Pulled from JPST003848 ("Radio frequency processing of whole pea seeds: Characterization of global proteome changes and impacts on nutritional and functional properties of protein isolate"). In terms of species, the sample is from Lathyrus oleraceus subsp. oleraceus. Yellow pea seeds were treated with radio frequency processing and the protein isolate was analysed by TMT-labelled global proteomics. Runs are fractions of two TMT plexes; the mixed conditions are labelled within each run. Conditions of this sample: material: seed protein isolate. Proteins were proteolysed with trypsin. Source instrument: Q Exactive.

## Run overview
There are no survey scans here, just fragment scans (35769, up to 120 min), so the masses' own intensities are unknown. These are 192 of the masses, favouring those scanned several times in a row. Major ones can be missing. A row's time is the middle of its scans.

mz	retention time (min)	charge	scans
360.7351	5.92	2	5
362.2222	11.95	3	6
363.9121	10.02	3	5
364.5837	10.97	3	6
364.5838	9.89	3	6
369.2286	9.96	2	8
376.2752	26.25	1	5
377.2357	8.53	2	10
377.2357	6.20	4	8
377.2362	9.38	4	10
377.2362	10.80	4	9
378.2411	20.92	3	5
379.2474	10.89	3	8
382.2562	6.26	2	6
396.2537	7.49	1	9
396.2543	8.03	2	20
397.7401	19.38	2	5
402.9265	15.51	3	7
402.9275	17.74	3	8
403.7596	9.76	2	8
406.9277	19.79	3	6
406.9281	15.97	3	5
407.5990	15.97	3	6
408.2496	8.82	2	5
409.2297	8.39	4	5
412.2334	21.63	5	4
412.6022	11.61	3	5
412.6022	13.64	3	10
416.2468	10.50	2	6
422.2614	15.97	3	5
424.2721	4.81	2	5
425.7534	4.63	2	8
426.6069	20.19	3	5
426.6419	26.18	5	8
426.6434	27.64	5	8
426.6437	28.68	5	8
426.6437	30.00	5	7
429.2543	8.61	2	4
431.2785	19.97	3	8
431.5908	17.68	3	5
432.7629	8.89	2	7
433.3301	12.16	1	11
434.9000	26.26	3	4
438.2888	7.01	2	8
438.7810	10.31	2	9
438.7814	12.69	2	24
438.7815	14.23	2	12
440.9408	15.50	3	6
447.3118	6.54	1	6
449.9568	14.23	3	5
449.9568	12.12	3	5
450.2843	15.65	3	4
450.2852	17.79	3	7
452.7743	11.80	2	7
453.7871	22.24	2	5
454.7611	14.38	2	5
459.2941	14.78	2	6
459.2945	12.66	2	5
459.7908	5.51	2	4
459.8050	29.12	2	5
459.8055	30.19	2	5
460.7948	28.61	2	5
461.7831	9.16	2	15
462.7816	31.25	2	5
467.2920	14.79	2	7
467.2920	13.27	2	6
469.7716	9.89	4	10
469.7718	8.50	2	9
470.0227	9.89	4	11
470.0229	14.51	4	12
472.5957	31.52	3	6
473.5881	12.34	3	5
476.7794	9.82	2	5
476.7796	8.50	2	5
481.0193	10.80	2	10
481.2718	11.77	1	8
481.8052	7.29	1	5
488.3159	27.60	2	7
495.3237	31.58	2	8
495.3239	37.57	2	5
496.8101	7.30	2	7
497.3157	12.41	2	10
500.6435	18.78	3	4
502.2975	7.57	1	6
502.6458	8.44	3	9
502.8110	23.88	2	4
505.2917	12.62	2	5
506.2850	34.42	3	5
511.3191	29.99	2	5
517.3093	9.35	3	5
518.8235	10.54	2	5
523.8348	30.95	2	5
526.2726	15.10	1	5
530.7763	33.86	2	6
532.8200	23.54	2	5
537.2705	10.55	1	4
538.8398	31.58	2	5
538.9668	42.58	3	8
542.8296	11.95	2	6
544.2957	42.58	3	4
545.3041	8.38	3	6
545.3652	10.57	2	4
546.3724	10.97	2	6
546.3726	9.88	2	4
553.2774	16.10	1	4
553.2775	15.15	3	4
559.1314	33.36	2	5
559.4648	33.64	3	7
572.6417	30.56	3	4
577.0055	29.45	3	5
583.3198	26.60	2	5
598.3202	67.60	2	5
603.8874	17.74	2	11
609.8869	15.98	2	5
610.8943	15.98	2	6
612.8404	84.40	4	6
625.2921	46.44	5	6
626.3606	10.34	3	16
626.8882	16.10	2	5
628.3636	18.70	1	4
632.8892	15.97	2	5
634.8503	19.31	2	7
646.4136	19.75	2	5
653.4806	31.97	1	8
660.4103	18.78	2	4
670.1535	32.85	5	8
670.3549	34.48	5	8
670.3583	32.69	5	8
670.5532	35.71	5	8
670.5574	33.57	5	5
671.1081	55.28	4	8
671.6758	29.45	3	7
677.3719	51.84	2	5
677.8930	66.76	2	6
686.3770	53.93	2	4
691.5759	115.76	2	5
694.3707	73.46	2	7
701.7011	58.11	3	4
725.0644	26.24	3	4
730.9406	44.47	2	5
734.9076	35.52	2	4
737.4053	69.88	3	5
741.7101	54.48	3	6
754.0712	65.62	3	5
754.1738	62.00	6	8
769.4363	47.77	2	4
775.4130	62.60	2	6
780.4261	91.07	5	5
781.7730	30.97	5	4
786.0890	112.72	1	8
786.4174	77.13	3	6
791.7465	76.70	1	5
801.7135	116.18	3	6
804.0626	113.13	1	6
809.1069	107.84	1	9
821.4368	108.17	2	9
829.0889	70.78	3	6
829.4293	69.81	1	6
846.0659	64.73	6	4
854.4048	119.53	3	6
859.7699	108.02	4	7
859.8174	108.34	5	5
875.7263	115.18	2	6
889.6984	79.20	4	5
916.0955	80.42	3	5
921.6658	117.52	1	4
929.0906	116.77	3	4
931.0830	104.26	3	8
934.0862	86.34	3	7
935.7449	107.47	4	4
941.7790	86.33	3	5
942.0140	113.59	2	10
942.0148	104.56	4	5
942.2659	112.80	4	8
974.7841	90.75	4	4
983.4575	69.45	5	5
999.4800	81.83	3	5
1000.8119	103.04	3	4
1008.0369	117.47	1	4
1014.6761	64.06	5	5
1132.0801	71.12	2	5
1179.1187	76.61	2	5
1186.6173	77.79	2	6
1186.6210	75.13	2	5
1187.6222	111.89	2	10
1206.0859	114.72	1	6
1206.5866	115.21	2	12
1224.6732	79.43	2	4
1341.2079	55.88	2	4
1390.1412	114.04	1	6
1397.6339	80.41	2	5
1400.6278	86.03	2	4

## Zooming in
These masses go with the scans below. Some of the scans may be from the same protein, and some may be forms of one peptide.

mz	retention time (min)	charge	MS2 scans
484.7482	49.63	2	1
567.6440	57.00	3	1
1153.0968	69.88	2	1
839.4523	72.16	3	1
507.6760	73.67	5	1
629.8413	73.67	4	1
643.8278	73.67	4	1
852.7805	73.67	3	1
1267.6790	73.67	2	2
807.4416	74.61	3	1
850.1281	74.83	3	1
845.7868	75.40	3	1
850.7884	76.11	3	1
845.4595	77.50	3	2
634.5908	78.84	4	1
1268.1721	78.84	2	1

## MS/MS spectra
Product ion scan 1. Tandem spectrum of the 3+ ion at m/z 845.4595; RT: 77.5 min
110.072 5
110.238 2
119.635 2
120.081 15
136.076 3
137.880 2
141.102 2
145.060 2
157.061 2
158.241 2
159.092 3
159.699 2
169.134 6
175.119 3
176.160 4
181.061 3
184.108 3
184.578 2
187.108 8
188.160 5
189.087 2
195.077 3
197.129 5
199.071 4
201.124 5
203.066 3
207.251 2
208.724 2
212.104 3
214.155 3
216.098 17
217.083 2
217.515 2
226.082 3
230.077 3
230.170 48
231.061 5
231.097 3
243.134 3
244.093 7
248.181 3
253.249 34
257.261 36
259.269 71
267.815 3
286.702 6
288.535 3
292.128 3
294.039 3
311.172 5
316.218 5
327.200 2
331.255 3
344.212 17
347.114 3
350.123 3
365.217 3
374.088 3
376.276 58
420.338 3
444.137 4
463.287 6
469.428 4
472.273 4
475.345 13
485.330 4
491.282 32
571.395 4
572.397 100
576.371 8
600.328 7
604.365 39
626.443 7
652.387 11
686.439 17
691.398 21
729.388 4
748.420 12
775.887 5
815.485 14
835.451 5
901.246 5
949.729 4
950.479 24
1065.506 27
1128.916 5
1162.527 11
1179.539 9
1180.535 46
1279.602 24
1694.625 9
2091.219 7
Peak assignments: 376.276 -> y1 +K(tmt) | 475.345 -> y2 +V | 572.397 -> y3 +P | 286.702 -> y3²⁺ | 686.439 -> y4 +N | 815.485 -> y5 +E | 344.212 -> b1 +(tmt)-N | 491.282 -> b2 +F | 604.365 -> b3 +L | 691.398 -> b4 +S | 748.420 -> b5 +G | 835.451 -> b6 +S | 950.479 -> b7 +D | 1065.506 -> b8 +D | 1179.539 -> b9 +N | 1162.527 -> b9-NH3 | 316.218 -> a1 | 463.287 -> a2 | 576.371 -> a3 | 145.060 -> SG internal | 169.134 -> PV-CO internal | 184.108 -> NP-CO internal | 197.129 -> PV internal | 201.124 -> LS internal | 203.066 -> SD internal | 212.104 -> NP internal | 216.098 -> SQ internal | 226.082 -> EN-H2O internal | 230.077 -> DN internal | 231.061 -> DD internal | 243.134 -> IE internal | 244.093 -> EN internal | 311.172 -> NPV internal | 120.081 -> imm(F) | 230.170 -> whole tag
Best candidate: (tmt)-NFLSGSDDNVISQIENPVK(tmt)
How sure: 0.99

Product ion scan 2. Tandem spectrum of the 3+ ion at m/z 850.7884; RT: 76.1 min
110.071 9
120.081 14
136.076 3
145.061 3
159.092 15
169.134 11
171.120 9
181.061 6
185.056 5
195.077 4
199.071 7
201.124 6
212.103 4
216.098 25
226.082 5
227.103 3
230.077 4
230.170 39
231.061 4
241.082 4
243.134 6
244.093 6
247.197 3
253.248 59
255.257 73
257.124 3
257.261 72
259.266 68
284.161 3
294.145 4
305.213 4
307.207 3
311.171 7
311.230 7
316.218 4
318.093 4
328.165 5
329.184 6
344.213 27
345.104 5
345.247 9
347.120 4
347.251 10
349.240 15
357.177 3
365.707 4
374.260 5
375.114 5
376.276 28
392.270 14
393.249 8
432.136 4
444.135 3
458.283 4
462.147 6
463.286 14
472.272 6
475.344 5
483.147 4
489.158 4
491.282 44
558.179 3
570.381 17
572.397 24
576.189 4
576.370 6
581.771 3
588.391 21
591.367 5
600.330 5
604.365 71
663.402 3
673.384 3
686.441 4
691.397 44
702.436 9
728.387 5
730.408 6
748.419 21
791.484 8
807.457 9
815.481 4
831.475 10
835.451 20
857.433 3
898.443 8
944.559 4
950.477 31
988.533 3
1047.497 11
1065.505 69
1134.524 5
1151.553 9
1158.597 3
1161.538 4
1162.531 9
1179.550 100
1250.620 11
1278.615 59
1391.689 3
Against scan 1, the neutral mass is about 15.99 Da heavier. Recurring here: that scan's b4, b5, b6, b7, b8, b9, y1 and y2. Shifted by that mass: that scan's y3 to 588.391, y4 to 702.436, y5 to 831.475.
Peak assignments: 376.276 -> y1 +K(tmt) | 475.344 -> y2 +V | 588.391 -> y3 +P(ox) | 702.436 -> y4 +N | 831.475 -> y5 +E | 944.559 -> y6 +I | 344.213 -> b1 +(tmt)-N | 491.282 -> b2 +F | 604.365 -> b3 +L | 691.397 -> b4 +S | 748.419 -> b5 +G | 835.451 -> b6 +S | 950.477 -> b7 +D | 1065.505 -> b8 +D | 1179.550 -> b9 +N | 1278.615 -> b10 +V | 1391.689 -> b11 +I | 570.381 -> y3-H2O | 673.384 -> b4-H2O | 730.408 -> b5-H2O | 1047.497 -> b8-H2O | 1161.538 -> b9-H2O | 1162.531 -> b9-NH3 | 316.218 -> a1 | 463.286 -> a2 | 576.370 -> a3 | 663.402 -> a4 | 807.457 -> a6 | 1151.553 -> a9 | 1250.620 -> a10 | 145.061 -> SG internal | 201.124 -> LS internal | 216.098 -> SQ internal | 226.082 -> EN-H2O internal | 230.077 -> DN internal | 231.061 -> DD internal | 243.134 -> IE internal | 244.093 -> EN internal | 311.171 -> ISQ-H2O internal | 318.093 -> SDD internal | 329.184 -> ISQ internal | 345.104 -> DDN internal | 347.120 -> SGSD internal | 357.177 -> IEN internal | 375.114 -> GSDD internal | 432.136 -> SDDN internal | 120.081 -> imm(F) | 230.170 -> whole tag
Best candidate: (tmt)-NFLSGSDDNVISQIENP(ox)VK(tmt)
How sure: 0.75

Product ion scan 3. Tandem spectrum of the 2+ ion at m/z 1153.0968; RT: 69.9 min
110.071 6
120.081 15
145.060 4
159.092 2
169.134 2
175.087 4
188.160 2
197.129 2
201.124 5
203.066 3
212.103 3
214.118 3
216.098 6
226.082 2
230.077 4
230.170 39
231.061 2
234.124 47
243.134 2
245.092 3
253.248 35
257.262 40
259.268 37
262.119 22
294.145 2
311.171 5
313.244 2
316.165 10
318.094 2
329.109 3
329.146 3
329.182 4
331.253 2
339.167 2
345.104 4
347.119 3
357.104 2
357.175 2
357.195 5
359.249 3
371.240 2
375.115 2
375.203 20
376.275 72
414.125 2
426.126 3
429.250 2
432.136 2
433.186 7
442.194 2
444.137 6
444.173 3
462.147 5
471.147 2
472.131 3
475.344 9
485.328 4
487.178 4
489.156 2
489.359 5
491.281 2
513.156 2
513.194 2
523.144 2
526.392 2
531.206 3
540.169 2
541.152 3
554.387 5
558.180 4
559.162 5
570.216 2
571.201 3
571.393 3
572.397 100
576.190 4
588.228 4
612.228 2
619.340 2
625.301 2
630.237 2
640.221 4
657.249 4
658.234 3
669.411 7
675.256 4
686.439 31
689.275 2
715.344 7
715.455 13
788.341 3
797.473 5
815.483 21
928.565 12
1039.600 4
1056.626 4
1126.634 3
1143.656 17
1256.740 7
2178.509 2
Against scan 1, this peptide measures about 229.18 Da lighter. Shared peaks include that scan's y1, y2, y3, y4 and y5.
Peak assignments: 376.275 -> y1 +K(tmt) | 475.344 -> y2 +V | 572.397 -> y3 +P | 686.439 -> y4 +N | 815.483 -> y5 +E | 928.565 -> y6 +I | 1056.626 -> y7 +Q | 1143.656 -> y8 +S | 1256.740 -> y9 +I | 262.119 -> b2 +NF | 375.203 -> b3 +L | 359.249 -> y1-NH3 | 554.387 -> y3-H2O | 669.411 -> y4-NH3 | 797.473 -> y5-H2O | 1039.600 -> y7-NH3 | 1126.634 -> y8-NH3 | 245.092 -> b2-NH3 | 357.195 -> b3-H2O | 234.124 -> a2 | 145.060 -> SG internal | 169.134 -> PV-CO internal | 197.129 -> PV internal | 201.124 -> LS internal | 203.066 -> SD internal | 212.103 -> NP internal | 214.118 -> NV internal | 216.098 -> SQ internal | 230.077 -> DN internal | 231.061 -> DD internal | 243.134 -> IE internal | 311.171 -> NPV internal | 318.094 -> SDD internal | 329.146 -> DNV internal | 329.182 -> ISQ internal | 339.167 -> IEN-H2O internal | 345.104 -> DDN internal | 347.119 -> SGSD internal | 357.175 -> IEN internal | 375.115 -> GSDD internal | 432.136 -> SDDN internal | 444.173 -> DDNV internal | 120.081 -> imm(F) | 230.170 -> whole tag
Best candidate: NFLSGSDDNVISQIENPVK(tmt)
How sure: 0.99

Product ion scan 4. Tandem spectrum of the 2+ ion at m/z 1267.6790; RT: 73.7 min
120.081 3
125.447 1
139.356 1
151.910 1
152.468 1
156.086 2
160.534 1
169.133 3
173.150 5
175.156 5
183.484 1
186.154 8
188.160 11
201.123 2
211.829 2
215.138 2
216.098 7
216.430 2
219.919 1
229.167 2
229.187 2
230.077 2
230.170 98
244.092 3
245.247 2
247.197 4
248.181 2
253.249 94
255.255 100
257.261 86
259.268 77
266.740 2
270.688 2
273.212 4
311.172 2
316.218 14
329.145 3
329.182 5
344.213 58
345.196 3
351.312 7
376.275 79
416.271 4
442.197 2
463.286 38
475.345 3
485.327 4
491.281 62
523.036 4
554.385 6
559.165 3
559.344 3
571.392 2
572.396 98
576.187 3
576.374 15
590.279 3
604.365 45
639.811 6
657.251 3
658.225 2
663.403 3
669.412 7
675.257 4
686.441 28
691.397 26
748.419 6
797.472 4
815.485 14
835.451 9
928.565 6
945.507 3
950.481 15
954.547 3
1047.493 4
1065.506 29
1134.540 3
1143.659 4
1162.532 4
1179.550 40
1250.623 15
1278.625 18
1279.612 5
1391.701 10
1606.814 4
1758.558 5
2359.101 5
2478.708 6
The same neutral mass as scan 1, in a different charge state, but 4 min earlier. Shared peaks include that scan's b7, b8, b9, y1, y2, y3, y4 and y5.
Peak assignments: 376.275 -> y1 +K(tmt) | 475.345 -> y2 +V | 572.396 -> y3 +P | 686.441 -> y4 +N | 815.485 -> y5 +E | 928.565 -> y6 +I | 1143.659 -> y8 +SQ | 344.213 -> b1 +(tmt)-N | 491.281 -> b2 +F | 604.365 -> b3 +L | 691.397 -> b4 +S | 748.419 -> b5 +G | 835.451 -> b6 +S | 950.481 -> b7 +D | 1065.506 -> b8 +D | 1179.550 -> b9 +N | 1278.625 -> b10 +V | 1391.701 -> b11 +I | 554.385 -> y3-H2O | 669.412 -> y4-NH3 | 797.472 -> y5-H2O | 1047.493 -> b8-H2O | 1162.532 -> b9-NH3 | 316.218 -> a1 | 463.286 -> a2 | 576.374 -> a3 | 663.403 -> a4 | 1250.623 -> a10 | 201.123 -> LS internal | 216.098 -> SQ internal | 230.077 -> DN internal | 244.092 -> EN internal | 311.172 -> NPV internal | 329.145 -> DNV internal | 329.182 -> ISQ internal | 120.081 -> imm(F) | 230.170 -> whole tag
Best candidate: (tmt)-NFLSGSDDNVISQIENPVK(tmt)
How sure: 0.99

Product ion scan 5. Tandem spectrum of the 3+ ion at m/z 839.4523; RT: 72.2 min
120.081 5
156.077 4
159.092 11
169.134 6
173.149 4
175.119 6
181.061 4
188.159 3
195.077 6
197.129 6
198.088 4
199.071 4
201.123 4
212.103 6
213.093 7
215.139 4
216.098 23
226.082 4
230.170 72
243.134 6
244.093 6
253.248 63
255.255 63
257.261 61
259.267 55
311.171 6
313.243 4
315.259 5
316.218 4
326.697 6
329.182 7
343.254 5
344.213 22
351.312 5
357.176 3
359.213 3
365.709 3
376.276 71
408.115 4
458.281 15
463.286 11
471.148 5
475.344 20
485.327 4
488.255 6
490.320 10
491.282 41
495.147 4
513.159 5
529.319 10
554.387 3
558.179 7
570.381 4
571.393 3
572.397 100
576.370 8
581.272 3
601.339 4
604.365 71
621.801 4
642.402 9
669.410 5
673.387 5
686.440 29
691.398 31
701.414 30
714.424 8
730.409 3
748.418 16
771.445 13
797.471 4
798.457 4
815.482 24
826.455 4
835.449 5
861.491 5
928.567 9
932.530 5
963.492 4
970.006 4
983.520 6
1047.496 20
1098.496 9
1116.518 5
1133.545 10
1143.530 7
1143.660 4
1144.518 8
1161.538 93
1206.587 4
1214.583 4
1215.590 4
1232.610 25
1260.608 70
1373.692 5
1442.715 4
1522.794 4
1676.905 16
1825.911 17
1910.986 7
Peak assignments: 376.276 -> y1 +K(tmt) | 475.344 -> y2 +V | 572.397 -> y3 +P | 686.440 -> y4 +N | 815.482 -> y5 +E | 928.567 -> y6 +I | 1143.660 -> y8 +SQ | 344.213 -> b1 +(tmt)-N | 491.282 -> b2 +F | 604.365 -> b3 +L | 691.398 -> b4 +S | 748.418 -> b5 +G | 835.449 -> b6 +S | 1047.496 -> b8 +D(-h2o)D | 1161.538 -> b9 +N | 1260.608 -> b10 +V | 1373.692 -> b11 +I | 554.387 -> y3-H2O | 669.410 -> y4-NH3 | 797.471 -> y5-H2O | 798.457 -> y5-NH3 | 673.387 -> b4-H2O | 730.409 -> b5-H2O | 1143.530 -> b9-H2O | 1144.518 -> b9-NH3 | 1442.715 -> b12-H2O | 316.218 -> a1 | 463.286 -> a2 | 576.370 -> a3 | 1133.545 -> a9 | 1232.610 -> a10 | 169.134 -> PV-CO internal | 197.129 -> PV internal | 198.088 -> SQ-H2O internal | 201.123 -> LS internal | 212.103 -> NP internal | 215.139 -> IE-CO internal | 216.098 -> SQ internal | 226.082 -> EN-H2O internal | 243.134 -> IE internal | 244.093 -> EN internal | 311.171 -> NPV internal | 329.182 -> ISQ internal | 357.176 -> IEN internal | 120.081 -> imm(F) | 230.170 -> whole tag
Best candidate: (tmt)-NFLSGSD(-h2o)DNVISQIENPVK(tmt)
How sure: 0.45
Other contenders: (tmt)-NFLSGSDD(-h2o)NVISQIENPVK(tmt) (confidence 0.45)

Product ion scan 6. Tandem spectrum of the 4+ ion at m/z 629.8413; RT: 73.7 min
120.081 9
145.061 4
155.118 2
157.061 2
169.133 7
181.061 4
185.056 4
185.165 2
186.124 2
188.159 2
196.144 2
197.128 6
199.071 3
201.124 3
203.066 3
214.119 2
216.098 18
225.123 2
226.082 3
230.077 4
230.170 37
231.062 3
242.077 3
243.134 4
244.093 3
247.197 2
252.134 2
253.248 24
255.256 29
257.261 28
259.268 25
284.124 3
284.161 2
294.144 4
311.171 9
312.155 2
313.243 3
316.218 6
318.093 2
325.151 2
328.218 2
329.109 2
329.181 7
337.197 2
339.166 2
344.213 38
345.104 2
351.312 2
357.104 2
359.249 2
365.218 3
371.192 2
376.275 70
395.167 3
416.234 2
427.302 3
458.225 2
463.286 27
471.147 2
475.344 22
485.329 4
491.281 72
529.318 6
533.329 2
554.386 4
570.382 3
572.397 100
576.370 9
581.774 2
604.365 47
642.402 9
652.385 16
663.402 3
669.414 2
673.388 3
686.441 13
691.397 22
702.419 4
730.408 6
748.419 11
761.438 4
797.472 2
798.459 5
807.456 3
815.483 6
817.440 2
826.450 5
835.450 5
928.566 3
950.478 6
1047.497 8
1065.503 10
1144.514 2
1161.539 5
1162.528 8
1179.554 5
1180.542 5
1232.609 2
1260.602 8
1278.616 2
Peak assignments: none
Best candidate: unassigned

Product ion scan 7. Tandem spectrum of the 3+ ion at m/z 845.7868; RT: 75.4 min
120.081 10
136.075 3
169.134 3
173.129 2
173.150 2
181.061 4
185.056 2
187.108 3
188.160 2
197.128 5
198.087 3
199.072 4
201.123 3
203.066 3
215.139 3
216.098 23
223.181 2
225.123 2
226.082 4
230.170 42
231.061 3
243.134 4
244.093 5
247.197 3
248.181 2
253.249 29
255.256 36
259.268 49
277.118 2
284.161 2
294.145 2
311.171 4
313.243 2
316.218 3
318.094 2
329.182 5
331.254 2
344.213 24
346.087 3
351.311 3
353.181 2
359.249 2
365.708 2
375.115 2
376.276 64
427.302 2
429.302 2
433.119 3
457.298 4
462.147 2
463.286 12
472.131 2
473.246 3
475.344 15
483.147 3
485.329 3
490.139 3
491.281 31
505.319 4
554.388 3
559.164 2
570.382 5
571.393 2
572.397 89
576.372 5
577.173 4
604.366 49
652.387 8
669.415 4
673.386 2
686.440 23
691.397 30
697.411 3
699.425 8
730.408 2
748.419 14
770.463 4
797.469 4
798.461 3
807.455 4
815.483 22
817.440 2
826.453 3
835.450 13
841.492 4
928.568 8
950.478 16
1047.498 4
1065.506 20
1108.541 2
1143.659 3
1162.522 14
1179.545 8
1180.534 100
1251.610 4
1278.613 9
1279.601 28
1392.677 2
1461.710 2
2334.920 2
Against scan 1, the neutral mass is about 0.98 Da heavier. Recurring here: that scan's b6, b7, b8, y1, y2, y3, y4 and y5. Shifted by that mass: that scan's b9 to 1180.534.
Peak assignments: 376.276 -> y1 +K(tmt) | 475.344 -> y2 +V | 572.397 -> y3 +P | 686.440 -> y4 +N | 815.483 -> y5 +E | 928.568 -> y6 +I | 1143.659 -> y8 +SQ | 344.213 -> b1 +(tmt)-N | 491.281 -> b2 +F | 604.366 -> b3 +L | 691.397 -> b4 +S | 748.419 -> b5 +G | 835.450 -> b6 +S | 950.478 -> b7 +D | 1065.506 -> b8 +D | 1180.534 -> b9 +N(deam) | 1279.601 -> b10 +V | 1392.677 -> b11 +I | 359.249 -> y1-NH3 | 554.388 -> y3-H2O | 669.415 -> y4-NH3 | 797.469 -> y5-H2O | 798.461 -> y5-NH3 | 673.386 -> b4-H2O | 730.408 -> b5-H2O | 817.440 -> b6-H2O | 1047.498 -> b8-H2O | 1162.522 -> b9-H2O | 1461.710 -> b12-H2O | 316.218 -> a1 | 463.286 -> a2 | 576.372 -> a3 | 807.455 -> a6 | 1251.610 -> a10 | 169.134 -> PV-CO internal | 173.129 -> LS-CO internal | 185.056 -> SD-H2O internal | 197.128 -> PV internal | 198.087 -> SQ-H2O internal | 201.123 -> LS internal | 203.066 -> SD internal | 215.139 -> IE-CO internal | 216.098 -> SQ internal | 225.123 -> IE-H2O internal | 226.082 -> EN-H2O internal | 231.061 -> DD internal | 243.134 -> IE internal | 244.093 -> EN internal | 311.171 -> NPV internal | 318.094 -> SDD internal | 329.182 -> ISQ internal | 346.087 -> DDN(deam) internal | 375.115 -> GSDD internal | 433.119 -> SDDN(deam) internal | 120.081 -> imm(F) | 230.170 -> whole tag
Best candidate: (tmt)-NFLSGSDDN(deam)VISQIENPVK(tmt)
How sure: 0.95

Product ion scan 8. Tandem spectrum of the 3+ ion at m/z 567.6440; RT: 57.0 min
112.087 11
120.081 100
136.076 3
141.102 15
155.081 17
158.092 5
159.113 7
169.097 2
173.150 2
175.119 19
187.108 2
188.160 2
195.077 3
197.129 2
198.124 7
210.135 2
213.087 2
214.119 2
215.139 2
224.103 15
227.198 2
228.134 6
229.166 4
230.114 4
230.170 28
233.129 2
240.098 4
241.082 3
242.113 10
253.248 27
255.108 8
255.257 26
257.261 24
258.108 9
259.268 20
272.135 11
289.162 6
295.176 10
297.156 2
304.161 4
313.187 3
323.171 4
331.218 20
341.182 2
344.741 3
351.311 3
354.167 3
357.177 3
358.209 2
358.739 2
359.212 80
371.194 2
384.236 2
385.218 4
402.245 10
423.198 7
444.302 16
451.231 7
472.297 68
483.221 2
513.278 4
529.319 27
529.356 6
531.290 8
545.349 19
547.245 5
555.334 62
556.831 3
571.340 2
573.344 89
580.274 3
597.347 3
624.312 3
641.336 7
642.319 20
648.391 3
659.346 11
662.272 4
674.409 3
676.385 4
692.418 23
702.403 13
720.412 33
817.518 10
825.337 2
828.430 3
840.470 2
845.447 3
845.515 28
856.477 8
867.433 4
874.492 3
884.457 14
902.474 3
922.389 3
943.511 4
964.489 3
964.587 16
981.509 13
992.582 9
Peak assignments: none
Best candidate: unknown

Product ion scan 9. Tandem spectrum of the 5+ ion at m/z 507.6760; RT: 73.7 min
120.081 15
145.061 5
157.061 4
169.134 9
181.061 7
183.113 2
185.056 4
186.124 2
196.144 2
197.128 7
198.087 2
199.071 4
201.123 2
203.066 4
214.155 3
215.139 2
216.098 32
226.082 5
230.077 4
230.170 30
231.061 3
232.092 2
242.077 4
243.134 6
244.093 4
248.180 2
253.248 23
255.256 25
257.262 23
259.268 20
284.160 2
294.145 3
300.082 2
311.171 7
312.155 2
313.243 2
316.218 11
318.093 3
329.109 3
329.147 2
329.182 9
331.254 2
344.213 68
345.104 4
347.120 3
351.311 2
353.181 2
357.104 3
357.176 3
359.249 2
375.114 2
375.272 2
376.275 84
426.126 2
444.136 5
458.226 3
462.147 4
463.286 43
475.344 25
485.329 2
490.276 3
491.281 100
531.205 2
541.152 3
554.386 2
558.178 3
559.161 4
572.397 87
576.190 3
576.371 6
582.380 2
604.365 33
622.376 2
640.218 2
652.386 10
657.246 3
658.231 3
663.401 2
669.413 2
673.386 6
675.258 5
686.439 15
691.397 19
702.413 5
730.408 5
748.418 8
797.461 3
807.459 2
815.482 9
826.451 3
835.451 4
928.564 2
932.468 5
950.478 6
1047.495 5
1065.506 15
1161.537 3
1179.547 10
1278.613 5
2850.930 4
The same neutral mass as scan 4, at another charge and at about the same time. The peaks in common include scan 4's b9, b10, y1, y2, y3, y4, y5 and y6.
Peak assignments: 376.275 -> y1 +K(tmt) | 475.344 -> y2 +V | 572.397 -> y3 +P | 686.439 -> y4 +N | 815.482 -> y5 +E | 928.564 -> y6 +I | 344.213 -> b1 +(tmt)-N | 491.281 -> b2 +F | 604.365 -> b3 +L | 691.397 -> b4 +S | 748.418 -> b5 +G | 835.451 -> b6 +S | 950.478 -> b7 +D | 1065.506 -> b8 +D | 1179.547 -> b9 +N | 1278.613 -> b10 +V | 359.249 -> y1-NH3 | 554.386 -> y3-H2O | 669.413 -> y4-NH3 | 673.386 -> b4-H2O | 730.408 -> b5-H2O | 932.468 -> b7-H2O | 1047.495 -> b8-H2O | 1161.537 -> b9-H2O | 316.218 -> a1 | 463.286 -> a2 | 576.371 -> a3 | 663.401 -> a4 | 807.459 -> a6 | 145.061 -> SG internal | 169.134 -> PV-CO internal | 183.113 -> LS-H2O internal | 185.056 -> SD-H2O internal | 197.128 -> PV internal | 198.087 -> SQ-H2O internal | 201.123 -> LS internal | 203.066 -> SD internal | 215.139 -> IE-CO internal | 216.098 -> SQ internal | 226.082 -> EN-H2O internal | 230.077 -> DN internal | 231.061 -> DD internal | 232.092 -> SGS internal | 243.134 -> IE internal | 244.093 -> EN internal | 300.082 -> SDD-H2O internal | 311.171 -> NPV internal | 318.093 -> SDD internal | 329.147 -> DNV internal | 329.182 -> ISQ internal | 345.104 -> DDN internal | 347.120 -> SGSD internal | 357.176 -> IEN internal | 375.114 -> GSDD internal | 458.226 -> SQIE internal | 120.081 -> imm(F) | 230.170 -> whole tag
Best candidate: (tmt)-NFLSGSDDNVISQIENPVK(tmt)
How sure: 0.99

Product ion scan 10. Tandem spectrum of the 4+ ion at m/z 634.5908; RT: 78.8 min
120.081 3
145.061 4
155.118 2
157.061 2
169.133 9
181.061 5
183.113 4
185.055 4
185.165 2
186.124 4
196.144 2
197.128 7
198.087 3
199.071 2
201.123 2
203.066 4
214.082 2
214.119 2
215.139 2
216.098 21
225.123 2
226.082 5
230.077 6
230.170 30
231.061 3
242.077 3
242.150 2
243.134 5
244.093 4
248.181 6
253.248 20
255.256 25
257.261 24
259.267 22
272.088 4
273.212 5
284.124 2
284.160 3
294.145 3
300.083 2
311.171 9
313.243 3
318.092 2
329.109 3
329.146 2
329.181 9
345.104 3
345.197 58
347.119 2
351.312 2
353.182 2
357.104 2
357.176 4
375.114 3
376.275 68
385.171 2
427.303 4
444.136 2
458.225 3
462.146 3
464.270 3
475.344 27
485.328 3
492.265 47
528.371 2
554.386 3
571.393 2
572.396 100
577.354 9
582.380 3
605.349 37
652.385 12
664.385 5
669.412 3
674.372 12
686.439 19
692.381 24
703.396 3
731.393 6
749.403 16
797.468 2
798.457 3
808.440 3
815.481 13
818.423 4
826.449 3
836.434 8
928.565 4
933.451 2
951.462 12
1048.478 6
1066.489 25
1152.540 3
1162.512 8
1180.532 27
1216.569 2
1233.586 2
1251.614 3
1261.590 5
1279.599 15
The same neutral mass as scan 7, at another charge, but 3 min later. A modification may sit on another residue here, which would move the fragments between the two sites. The peaks in common include that scan's b9, b10, y1, y2, y3, y4, y5 and y6.
Peak assignments: 376.275 -> y1 +K(tmt) | 475.344 -> y2 +V | 572.396 -> y3 +P | 686.439 -> y4 +N | 815.481 -> y5 +E | 928.565 -> y6 +I | 345.197 -> b1 +(tmt)-N(deam) | 492.265 -> b2 +F | 605.349 -> b3 +L | 692.381 -> b4 +S | 749.403 -> b5 +G | 836.434 -> b6 +S | 951.462 -> b7 +D | 1066.489 -> b8 +D | 1180.532 -> b9 +N | 1279.599 -> b10 +V | 554.386 -> y3-H2O | 669.412 -> y4-NH3 | 797.468 -> y5-H2O | 798.457 -> y5-NH3 | 674.372 -> b4-H2O | 731.393 -> b5-H2O | 818.423 -> b6-H2O | 933.451 -> b7-H2O | 1048.478 -> b8-H2O | 1162.512 -> b9-H2O | 1261.590 -> b10-H2O | 464.270 -> a2 | 577.354 -> a3 | 664.385 -> a4 | 808.440 -> a6 | 1152.540 -> a9 | 145.061 -> SG internal | 169.133 -> PV-CO internal | 183.113 -> LS-H2O internal | 185.055 -> SD-H2O internal | 186.124 -> NV-CO internal | 197.128 -> PV internal | 198.087 -> SQ-H2O internal | 201.123 -> LS internal | 203.066 -> SD internal | 214.119 -> NV internal | 215.139 -> IE-CO internal | 216.098 -> SQ internal | 225.123 -> IE-H2O internal | 226.082 -> EN-H2O internal | 230.077 -> DN internal | 231.061 -> DD internal | 242.150 -> QI internal | 243.134 -> IE internal | 244.093 -> EN internal | 300.083 -> SDD-H2O internal | 311.171 -> NPV internal | 318.092 -> SDD internal | 329.146 -> DNV internal | 329.181 -> ISQ internal | 345.104 -> DDN internal | 347.119 -> SGSD internal | 357.176 -> IEN internal | 375.114 -> GSDD internal | 458.225 -> SQIE internal | 120.081 -> imm(F) | 230.170 -> whole tag
Best candidate: (tmt)-N(deam)FLSGSDDNVISQIENPVK(tmt)
How sure: 0.99

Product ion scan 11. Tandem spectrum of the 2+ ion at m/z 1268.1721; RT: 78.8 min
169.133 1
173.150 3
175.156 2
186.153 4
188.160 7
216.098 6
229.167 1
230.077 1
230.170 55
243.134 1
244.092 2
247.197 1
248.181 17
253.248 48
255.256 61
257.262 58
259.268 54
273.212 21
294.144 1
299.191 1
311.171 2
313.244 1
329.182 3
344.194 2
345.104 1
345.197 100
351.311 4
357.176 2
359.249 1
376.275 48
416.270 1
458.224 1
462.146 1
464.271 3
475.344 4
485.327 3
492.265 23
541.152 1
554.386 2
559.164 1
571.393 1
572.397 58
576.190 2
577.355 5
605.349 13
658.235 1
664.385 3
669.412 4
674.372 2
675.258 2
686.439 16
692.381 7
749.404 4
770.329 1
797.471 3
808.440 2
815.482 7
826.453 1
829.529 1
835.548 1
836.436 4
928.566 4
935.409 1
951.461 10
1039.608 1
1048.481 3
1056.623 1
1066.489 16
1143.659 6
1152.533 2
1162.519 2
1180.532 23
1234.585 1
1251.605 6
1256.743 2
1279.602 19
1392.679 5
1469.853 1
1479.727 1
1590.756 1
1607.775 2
Same neutral mass as scan 10, at another charge and at about the same time. Recurring here: scan 10's b9, b10, y1, y2, y3, y4, y5 and y6.
Peak assignments: 376.275 -> y1 +K(tmt) | 475.344 -> y2 +V | 572.397 -> y3 +P | 686.439 -> y4 +N | 815.482 -> y5 +E | 928.566 -> y6 +I | 1056.623 -> y7 +Q | 1143.659 -> y8 +S | 1256.743 -> y9 +I | 1469.853 -> y11 +NV | 345.197 -> b1 +(tmt)-N(deam) | 492.265 -> b2 +F | 605.349 -> b3 +L | 692.381 -> b4 +S | 749.404 -> b5 +G | 836.436 -> b6 +S | 951.461 -> b7 +D | 1066.489 -> b8 +D | 1180.532 -> b9 +N | 1279.602 -> b10 +V | 1392.679 -> b11 +I | 1479.727 -> b12 +S | 1607.775 -> b13 +Q | 359.249 -> y1-NH3 | 554.386 -> y3-H2O | 669.412 -> y4-NH3 | 797.471 -> y5-H2O | 1039.608 -> y7-NH3 | 674.372 -> b4-H2O | 1048.481 -> b8-H2O | 1162.519 -> b9-H2O | 1590.756 -> b13-NH3 | 464.271 -> a2 | 577.355 -> a3 | 664.385 -> a4 | 808.440 -> a6 | 1152.533 -> a9 | 1251.605 -> a10 | 216.098 -> SQ internal | 230.077 -> DN internal | 243.134 -> IE internal | 244.092 -> EN internal | 311.171 -> NPV internal | 329.182 -> ISQ internal | 345.104 -> DDN internal | 357.176 -> IEN internal | 458.224 -> SQIE internal | 230.170 -> whole tag
Best candidate: (tmt)-N(deam)FLSGSDDNVISQIENPVK(tmt)
How sure: 0.99

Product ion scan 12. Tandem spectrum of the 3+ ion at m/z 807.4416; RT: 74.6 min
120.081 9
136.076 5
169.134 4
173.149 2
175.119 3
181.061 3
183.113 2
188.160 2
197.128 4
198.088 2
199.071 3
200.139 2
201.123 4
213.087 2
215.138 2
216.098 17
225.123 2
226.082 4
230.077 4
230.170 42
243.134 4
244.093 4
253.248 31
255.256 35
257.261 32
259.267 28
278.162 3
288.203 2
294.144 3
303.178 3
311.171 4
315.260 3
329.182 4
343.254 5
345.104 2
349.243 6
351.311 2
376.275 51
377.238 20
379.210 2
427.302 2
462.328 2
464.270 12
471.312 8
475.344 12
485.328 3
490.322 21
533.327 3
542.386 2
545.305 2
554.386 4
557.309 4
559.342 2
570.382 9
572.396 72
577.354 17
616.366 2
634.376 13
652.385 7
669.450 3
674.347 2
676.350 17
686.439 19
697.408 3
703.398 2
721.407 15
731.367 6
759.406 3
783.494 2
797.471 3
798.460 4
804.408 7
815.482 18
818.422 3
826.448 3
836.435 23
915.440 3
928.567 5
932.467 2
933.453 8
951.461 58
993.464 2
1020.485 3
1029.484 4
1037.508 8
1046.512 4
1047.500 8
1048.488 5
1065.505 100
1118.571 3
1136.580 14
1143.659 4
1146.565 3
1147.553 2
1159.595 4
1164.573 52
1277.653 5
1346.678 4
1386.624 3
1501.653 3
Relative to scan 4, the neutral mass is about 114.04 Da lighter. The peaks in common include that scan's y1, y2, y3, y4, y5, y6 and y8. Shifted by that mass: that scan's b2 to 377.238 (b1 here), b3 to 490.322 (b2 here), b4 to 577.354 (b3 here), b5 to 634.376 (b4 here), b6 to 721.407 (b5 here).
Peak assignments: 376.275 -> y1 +K(tmt) | 475.344 -> y2 +V | 572.396 -> y3 +P | 686.439 -> y4 +N | 815.482 -> y5 +E | 928.567 -> y6 +I | 1143.659 -> y8 +SQ | 377.238 -> b1 +(tmt)-F | 490.322 -> b2 +L | 577.354 -> b3 +S | 634.376 -> b4 +G | 721.407 -> b5 +S | 836.435 -> b6 +D | 951.461 -> b7 +D | 1065.505 -> b8 +N | 1164.573 -> b9 +V | 1277.653 -> b10 +I | 554.386 -> y3-H2O | 797.471 -> y5-H2O | 798.460 -> y5-NH3 | 559.342 -> b3-H2O | 616.366 -> b4-H2O | 703.398 -> b5-H2O | 818.422 -> b6-H2O | 933.453 -> b7-H2O | 1047.500 -> b8-H2O | 1146.565 -> b9-H2O | 1147.553 -> b9-NH3 | 1346.678 -> b11-H2O | 349.243 -> a1 | 462.328 -> a2 | 1037.508 -> a8 | 1136.580 -> a9 | 169.134 -> PV-CO internal | 183.113 -> LS-H2O internal | 197.128 -> PV internal | 198.088 -> SQ-H2O internal | 201.123 -> LS internal | 215.138 -> IE-CO internal | 216.098 -> SQ internal | 225.123 -> IE-H2O internal | 226.082 -> EN-H2O internal | 230.077 -> DN internal | 243.134 -> IE internal | 244.093 -> EN internal | 311.171 -> NPV internal | 329.182 -> ISQ internal | 345.104 -> DDN internal | 120.081 -> imm(F) | 230.170 -> whole tag
Best candidate: (tmt)-FLSGSDDNVISQIENPVK(tmt)
How sure: 0.99

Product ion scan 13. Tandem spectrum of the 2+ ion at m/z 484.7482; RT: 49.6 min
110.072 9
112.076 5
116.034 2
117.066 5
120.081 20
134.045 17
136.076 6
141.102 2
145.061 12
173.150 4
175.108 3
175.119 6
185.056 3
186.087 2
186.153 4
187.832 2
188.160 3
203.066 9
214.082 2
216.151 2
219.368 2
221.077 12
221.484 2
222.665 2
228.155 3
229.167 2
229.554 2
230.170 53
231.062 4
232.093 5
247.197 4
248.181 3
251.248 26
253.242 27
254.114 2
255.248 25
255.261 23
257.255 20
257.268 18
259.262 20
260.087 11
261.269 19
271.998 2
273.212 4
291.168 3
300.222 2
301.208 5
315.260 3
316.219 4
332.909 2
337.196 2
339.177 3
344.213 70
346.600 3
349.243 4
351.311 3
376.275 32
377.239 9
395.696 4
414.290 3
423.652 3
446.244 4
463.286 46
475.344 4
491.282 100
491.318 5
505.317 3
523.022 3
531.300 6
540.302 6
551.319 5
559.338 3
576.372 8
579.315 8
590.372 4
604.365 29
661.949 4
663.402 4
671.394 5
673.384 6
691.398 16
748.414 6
Against scan 4, the neutral mass is about 1565.86 Da lighter. Recurring here: that scan's b1, b2, b3, b4 and b5.
Peak assignments: 134.045 -> y1 +D | 221.077 -> y2 +S | 344.213 -> b1 +(tmt)-N | 491.282 -> b2 +F | 604.365 -> b3 +L | 691.398 -> b4 +S | 748.414 -> b5 +G | 116.034 -> y1-H2O | 203.066 -> y2-H2O | 260.087 -> y3-H2O | 673.384 -> b4-H2O | 316.219 -> a1 | 463.286 -> a2 | 576.372 -> a3 | 663.402 -> a4 | 117.066 -> SG-CO internal | 145.061 -> SG internal | 214.082 -> SGS-H2O internal | 232.093 -> SGS internal | 120.081 -> imm(F) | 230.170 -> whole tag
Best candidate: (tmt)-NFLSGSD
How sure: 0.98

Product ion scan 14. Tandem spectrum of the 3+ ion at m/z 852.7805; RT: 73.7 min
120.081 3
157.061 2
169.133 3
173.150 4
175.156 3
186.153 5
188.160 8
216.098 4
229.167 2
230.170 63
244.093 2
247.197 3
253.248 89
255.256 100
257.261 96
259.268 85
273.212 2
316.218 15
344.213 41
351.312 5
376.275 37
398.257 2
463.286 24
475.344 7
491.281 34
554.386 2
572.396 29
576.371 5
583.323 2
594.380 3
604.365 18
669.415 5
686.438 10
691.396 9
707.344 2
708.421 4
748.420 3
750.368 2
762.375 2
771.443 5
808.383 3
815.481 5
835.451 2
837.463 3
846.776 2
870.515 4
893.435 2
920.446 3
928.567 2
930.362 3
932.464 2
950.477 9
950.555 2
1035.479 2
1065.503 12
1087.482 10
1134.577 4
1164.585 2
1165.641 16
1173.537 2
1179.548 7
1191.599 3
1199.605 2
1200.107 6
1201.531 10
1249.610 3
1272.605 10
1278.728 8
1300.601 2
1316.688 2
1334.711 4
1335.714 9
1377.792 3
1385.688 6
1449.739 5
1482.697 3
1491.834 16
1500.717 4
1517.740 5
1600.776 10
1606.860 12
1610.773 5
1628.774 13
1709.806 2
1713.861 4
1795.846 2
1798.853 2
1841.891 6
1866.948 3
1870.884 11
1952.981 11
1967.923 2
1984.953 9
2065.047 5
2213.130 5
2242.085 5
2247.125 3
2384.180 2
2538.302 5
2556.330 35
Peak assignments: none
Best candidate: no peptide assigned

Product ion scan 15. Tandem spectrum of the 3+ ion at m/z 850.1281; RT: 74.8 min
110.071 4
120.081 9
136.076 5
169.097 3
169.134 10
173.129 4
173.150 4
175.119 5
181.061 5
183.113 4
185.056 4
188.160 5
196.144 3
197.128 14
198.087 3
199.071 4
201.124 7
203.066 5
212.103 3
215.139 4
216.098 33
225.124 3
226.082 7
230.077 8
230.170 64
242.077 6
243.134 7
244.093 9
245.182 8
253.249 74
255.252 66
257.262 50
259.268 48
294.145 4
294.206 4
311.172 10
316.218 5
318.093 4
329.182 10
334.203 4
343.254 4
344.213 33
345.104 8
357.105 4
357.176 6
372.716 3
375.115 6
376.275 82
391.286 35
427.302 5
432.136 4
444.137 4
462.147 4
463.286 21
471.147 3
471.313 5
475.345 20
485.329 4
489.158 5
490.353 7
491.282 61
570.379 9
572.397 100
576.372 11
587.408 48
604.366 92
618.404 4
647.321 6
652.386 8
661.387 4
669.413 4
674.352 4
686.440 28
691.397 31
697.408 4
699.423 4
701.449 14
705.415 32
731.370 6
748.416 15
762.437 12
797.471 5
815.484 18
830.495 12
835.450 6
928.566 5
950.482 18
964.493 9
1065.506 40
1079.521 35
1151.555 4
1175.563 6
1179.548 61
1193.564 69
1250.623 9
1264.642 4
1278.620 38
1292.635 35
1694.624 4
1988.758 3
Peak assignments: none
Best candidate: no reliable match

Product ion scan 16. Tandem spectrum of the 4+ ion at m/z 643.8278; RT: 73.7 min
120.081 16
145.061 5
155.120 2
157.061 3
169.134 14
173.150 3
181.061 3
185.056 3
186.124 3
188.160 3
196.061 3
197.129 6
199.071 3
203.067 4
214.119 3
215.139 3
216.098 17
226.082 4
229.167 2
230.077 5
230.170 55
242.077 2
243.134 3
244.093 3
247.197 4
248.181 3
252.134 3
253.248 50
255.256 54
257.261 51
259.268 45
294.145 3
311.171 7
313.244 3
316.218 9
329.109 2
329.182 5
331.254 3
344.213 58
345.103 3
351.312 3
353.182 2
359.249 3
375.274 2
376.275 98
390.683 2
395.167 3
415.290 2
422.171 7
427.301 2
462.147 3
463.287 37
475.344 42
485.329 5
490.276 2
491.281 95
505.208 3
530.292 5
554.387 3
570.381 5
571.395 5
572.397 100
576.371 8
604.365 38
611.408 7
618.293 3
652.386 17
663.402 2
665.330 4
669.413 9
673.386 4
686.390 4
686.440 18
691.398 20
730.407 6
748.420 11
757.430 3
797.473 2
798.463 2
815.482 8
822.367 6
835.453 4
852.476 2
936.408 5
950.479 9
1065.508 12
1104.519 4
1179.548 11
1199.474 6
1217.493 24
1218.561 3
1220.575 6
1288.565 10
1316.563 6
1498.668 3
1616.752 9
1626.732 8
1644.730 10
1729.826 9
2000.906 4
Compared with scan 1, this peptide measures about 37.93 Da heavier. The peaks in common include scan 1's b5, b6, b7, y1, y2, y3, y4 and y5.
Peak assignments: 376.275 -> y1 +K(tmt) | 475.344 -> y2 +V | 572.397 -> y3 +P | 686.440 -> y4 +N | 815.482 -> y5 +E | 344.213 -> b1 +(tmt)-N | 491.281 -> b2 +F | 604.365 -> b3 +L | 691.398 -> b4 +S | 748.420 -> b5 +G | 835.453 -> b6 +S | 950.479 -> b7 +D | 1217.493 -> b9 +D(ca)N | 1316.563 -> b10 +V | 1644.730 -> b13 +ISQ | 2000.906 -> b16 +IEN | 359.249 -> y1-NH3 | 554.387 -> y3-H2O | 669.413 -> y4-NH3 | 797.473 -> y5-H2O | 798.463 -> y5-NH3 | 673.386 -> b4-H2O | 730.407 -> b5-H2O | 1199.474 -> b9-H2O | 1498.668 -> b12-H2O | 1626.732 -> b13-H2O | 316.218 -> a1 | 463.287 -> a2 | 576.371 -> a3 | 663.402 -> a4 | 1288.565 -> a10 | 1616.752 -> a13 | 145.061 -> SG internal | 169.134 -> PV-CO internal | 185.056 -> SD-H2O internal | 186.124 -> NV-CO internal | 197.129 -> PV internal | 203.067 -> SD internal | 214.119 -> NV internal | 215.139 -> IE-CO internal | 216.098 -> SQ internal | 226.082 -> EN-H2O internal | 243.134 -> IE internal | 244.093 -> EN internal | 311.171 -> NPV internal | 329.182 -> ISQ internal | 120.081 -> imm(F) | 230.170 -> whole tag
Best candidate: (tmt)-NFLSGSDDNVISQIENPVK(tmt), carrying a calcium ion in place of two protons (+37.947 Da) at an undetermined site
How sure: 0.90

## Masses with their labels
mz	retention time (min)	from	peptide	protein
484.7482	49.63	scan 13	(tmt)-NFLSGSD	cvc
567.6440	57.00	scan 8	unlabelled	-
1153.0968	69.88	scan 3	NFLSGSDDNVISQIENPVK(tmt)	cvc
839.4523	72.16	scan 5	(tmt)-NFLSGSD(-h2o)DNVISQIENPVK(tmt) (site uncertain)	cvc
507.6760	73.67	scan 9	(tmt)-NFLSGSDDNVISQIENPVK(tmt)	cvc
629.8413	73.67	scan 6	unlabelled	-
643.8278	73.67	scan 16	(tmt)-NFLSGSDDNVISQIENPVK(tmt) and a calcium ion in place of two protons (+37.947 Da), position not fixed by the fragments	cvc
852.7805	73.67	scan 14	unlabelled	-
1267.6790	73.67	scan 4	(tmt)-NFLSGSDDNVISQIENPVK(tmt)	cvc
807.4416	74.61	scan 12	(tmt)-FLSGSDDNVISQIENPVK(tmt)	cvc
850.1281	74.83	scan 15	unlabelled	-
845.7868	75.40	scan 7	(tmt)-NFLSGSDDN(deam)VISQIENPVK(tmt)	cvc
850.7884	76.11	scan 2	(tmt)-NFLSGSDDNVISQIENP(ox)VK(tmt) (uncertain)	cvc, if the peptide is right
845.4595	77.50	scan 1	(tmt)-NFLSGSDDNVISQIENPVK(tmt)	cvc
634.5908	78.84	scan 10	(tmt)-N(deam)FLSGSDDNVISQIENPVK(tmt)	cvc
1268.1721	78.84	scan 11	(tmt)-N(deam)FLSGSDDNVISQIENPVK(tmt)	cvc

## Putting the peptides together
- Scans 1, 3, 4, 5, 7, 9, 10, 11, 12, 13 and 16: 3 peptides of Convicilin (cvc, Q9M3X6). These scans cover residues 545-563 of its 613 residues. Scan 2 may belong here too.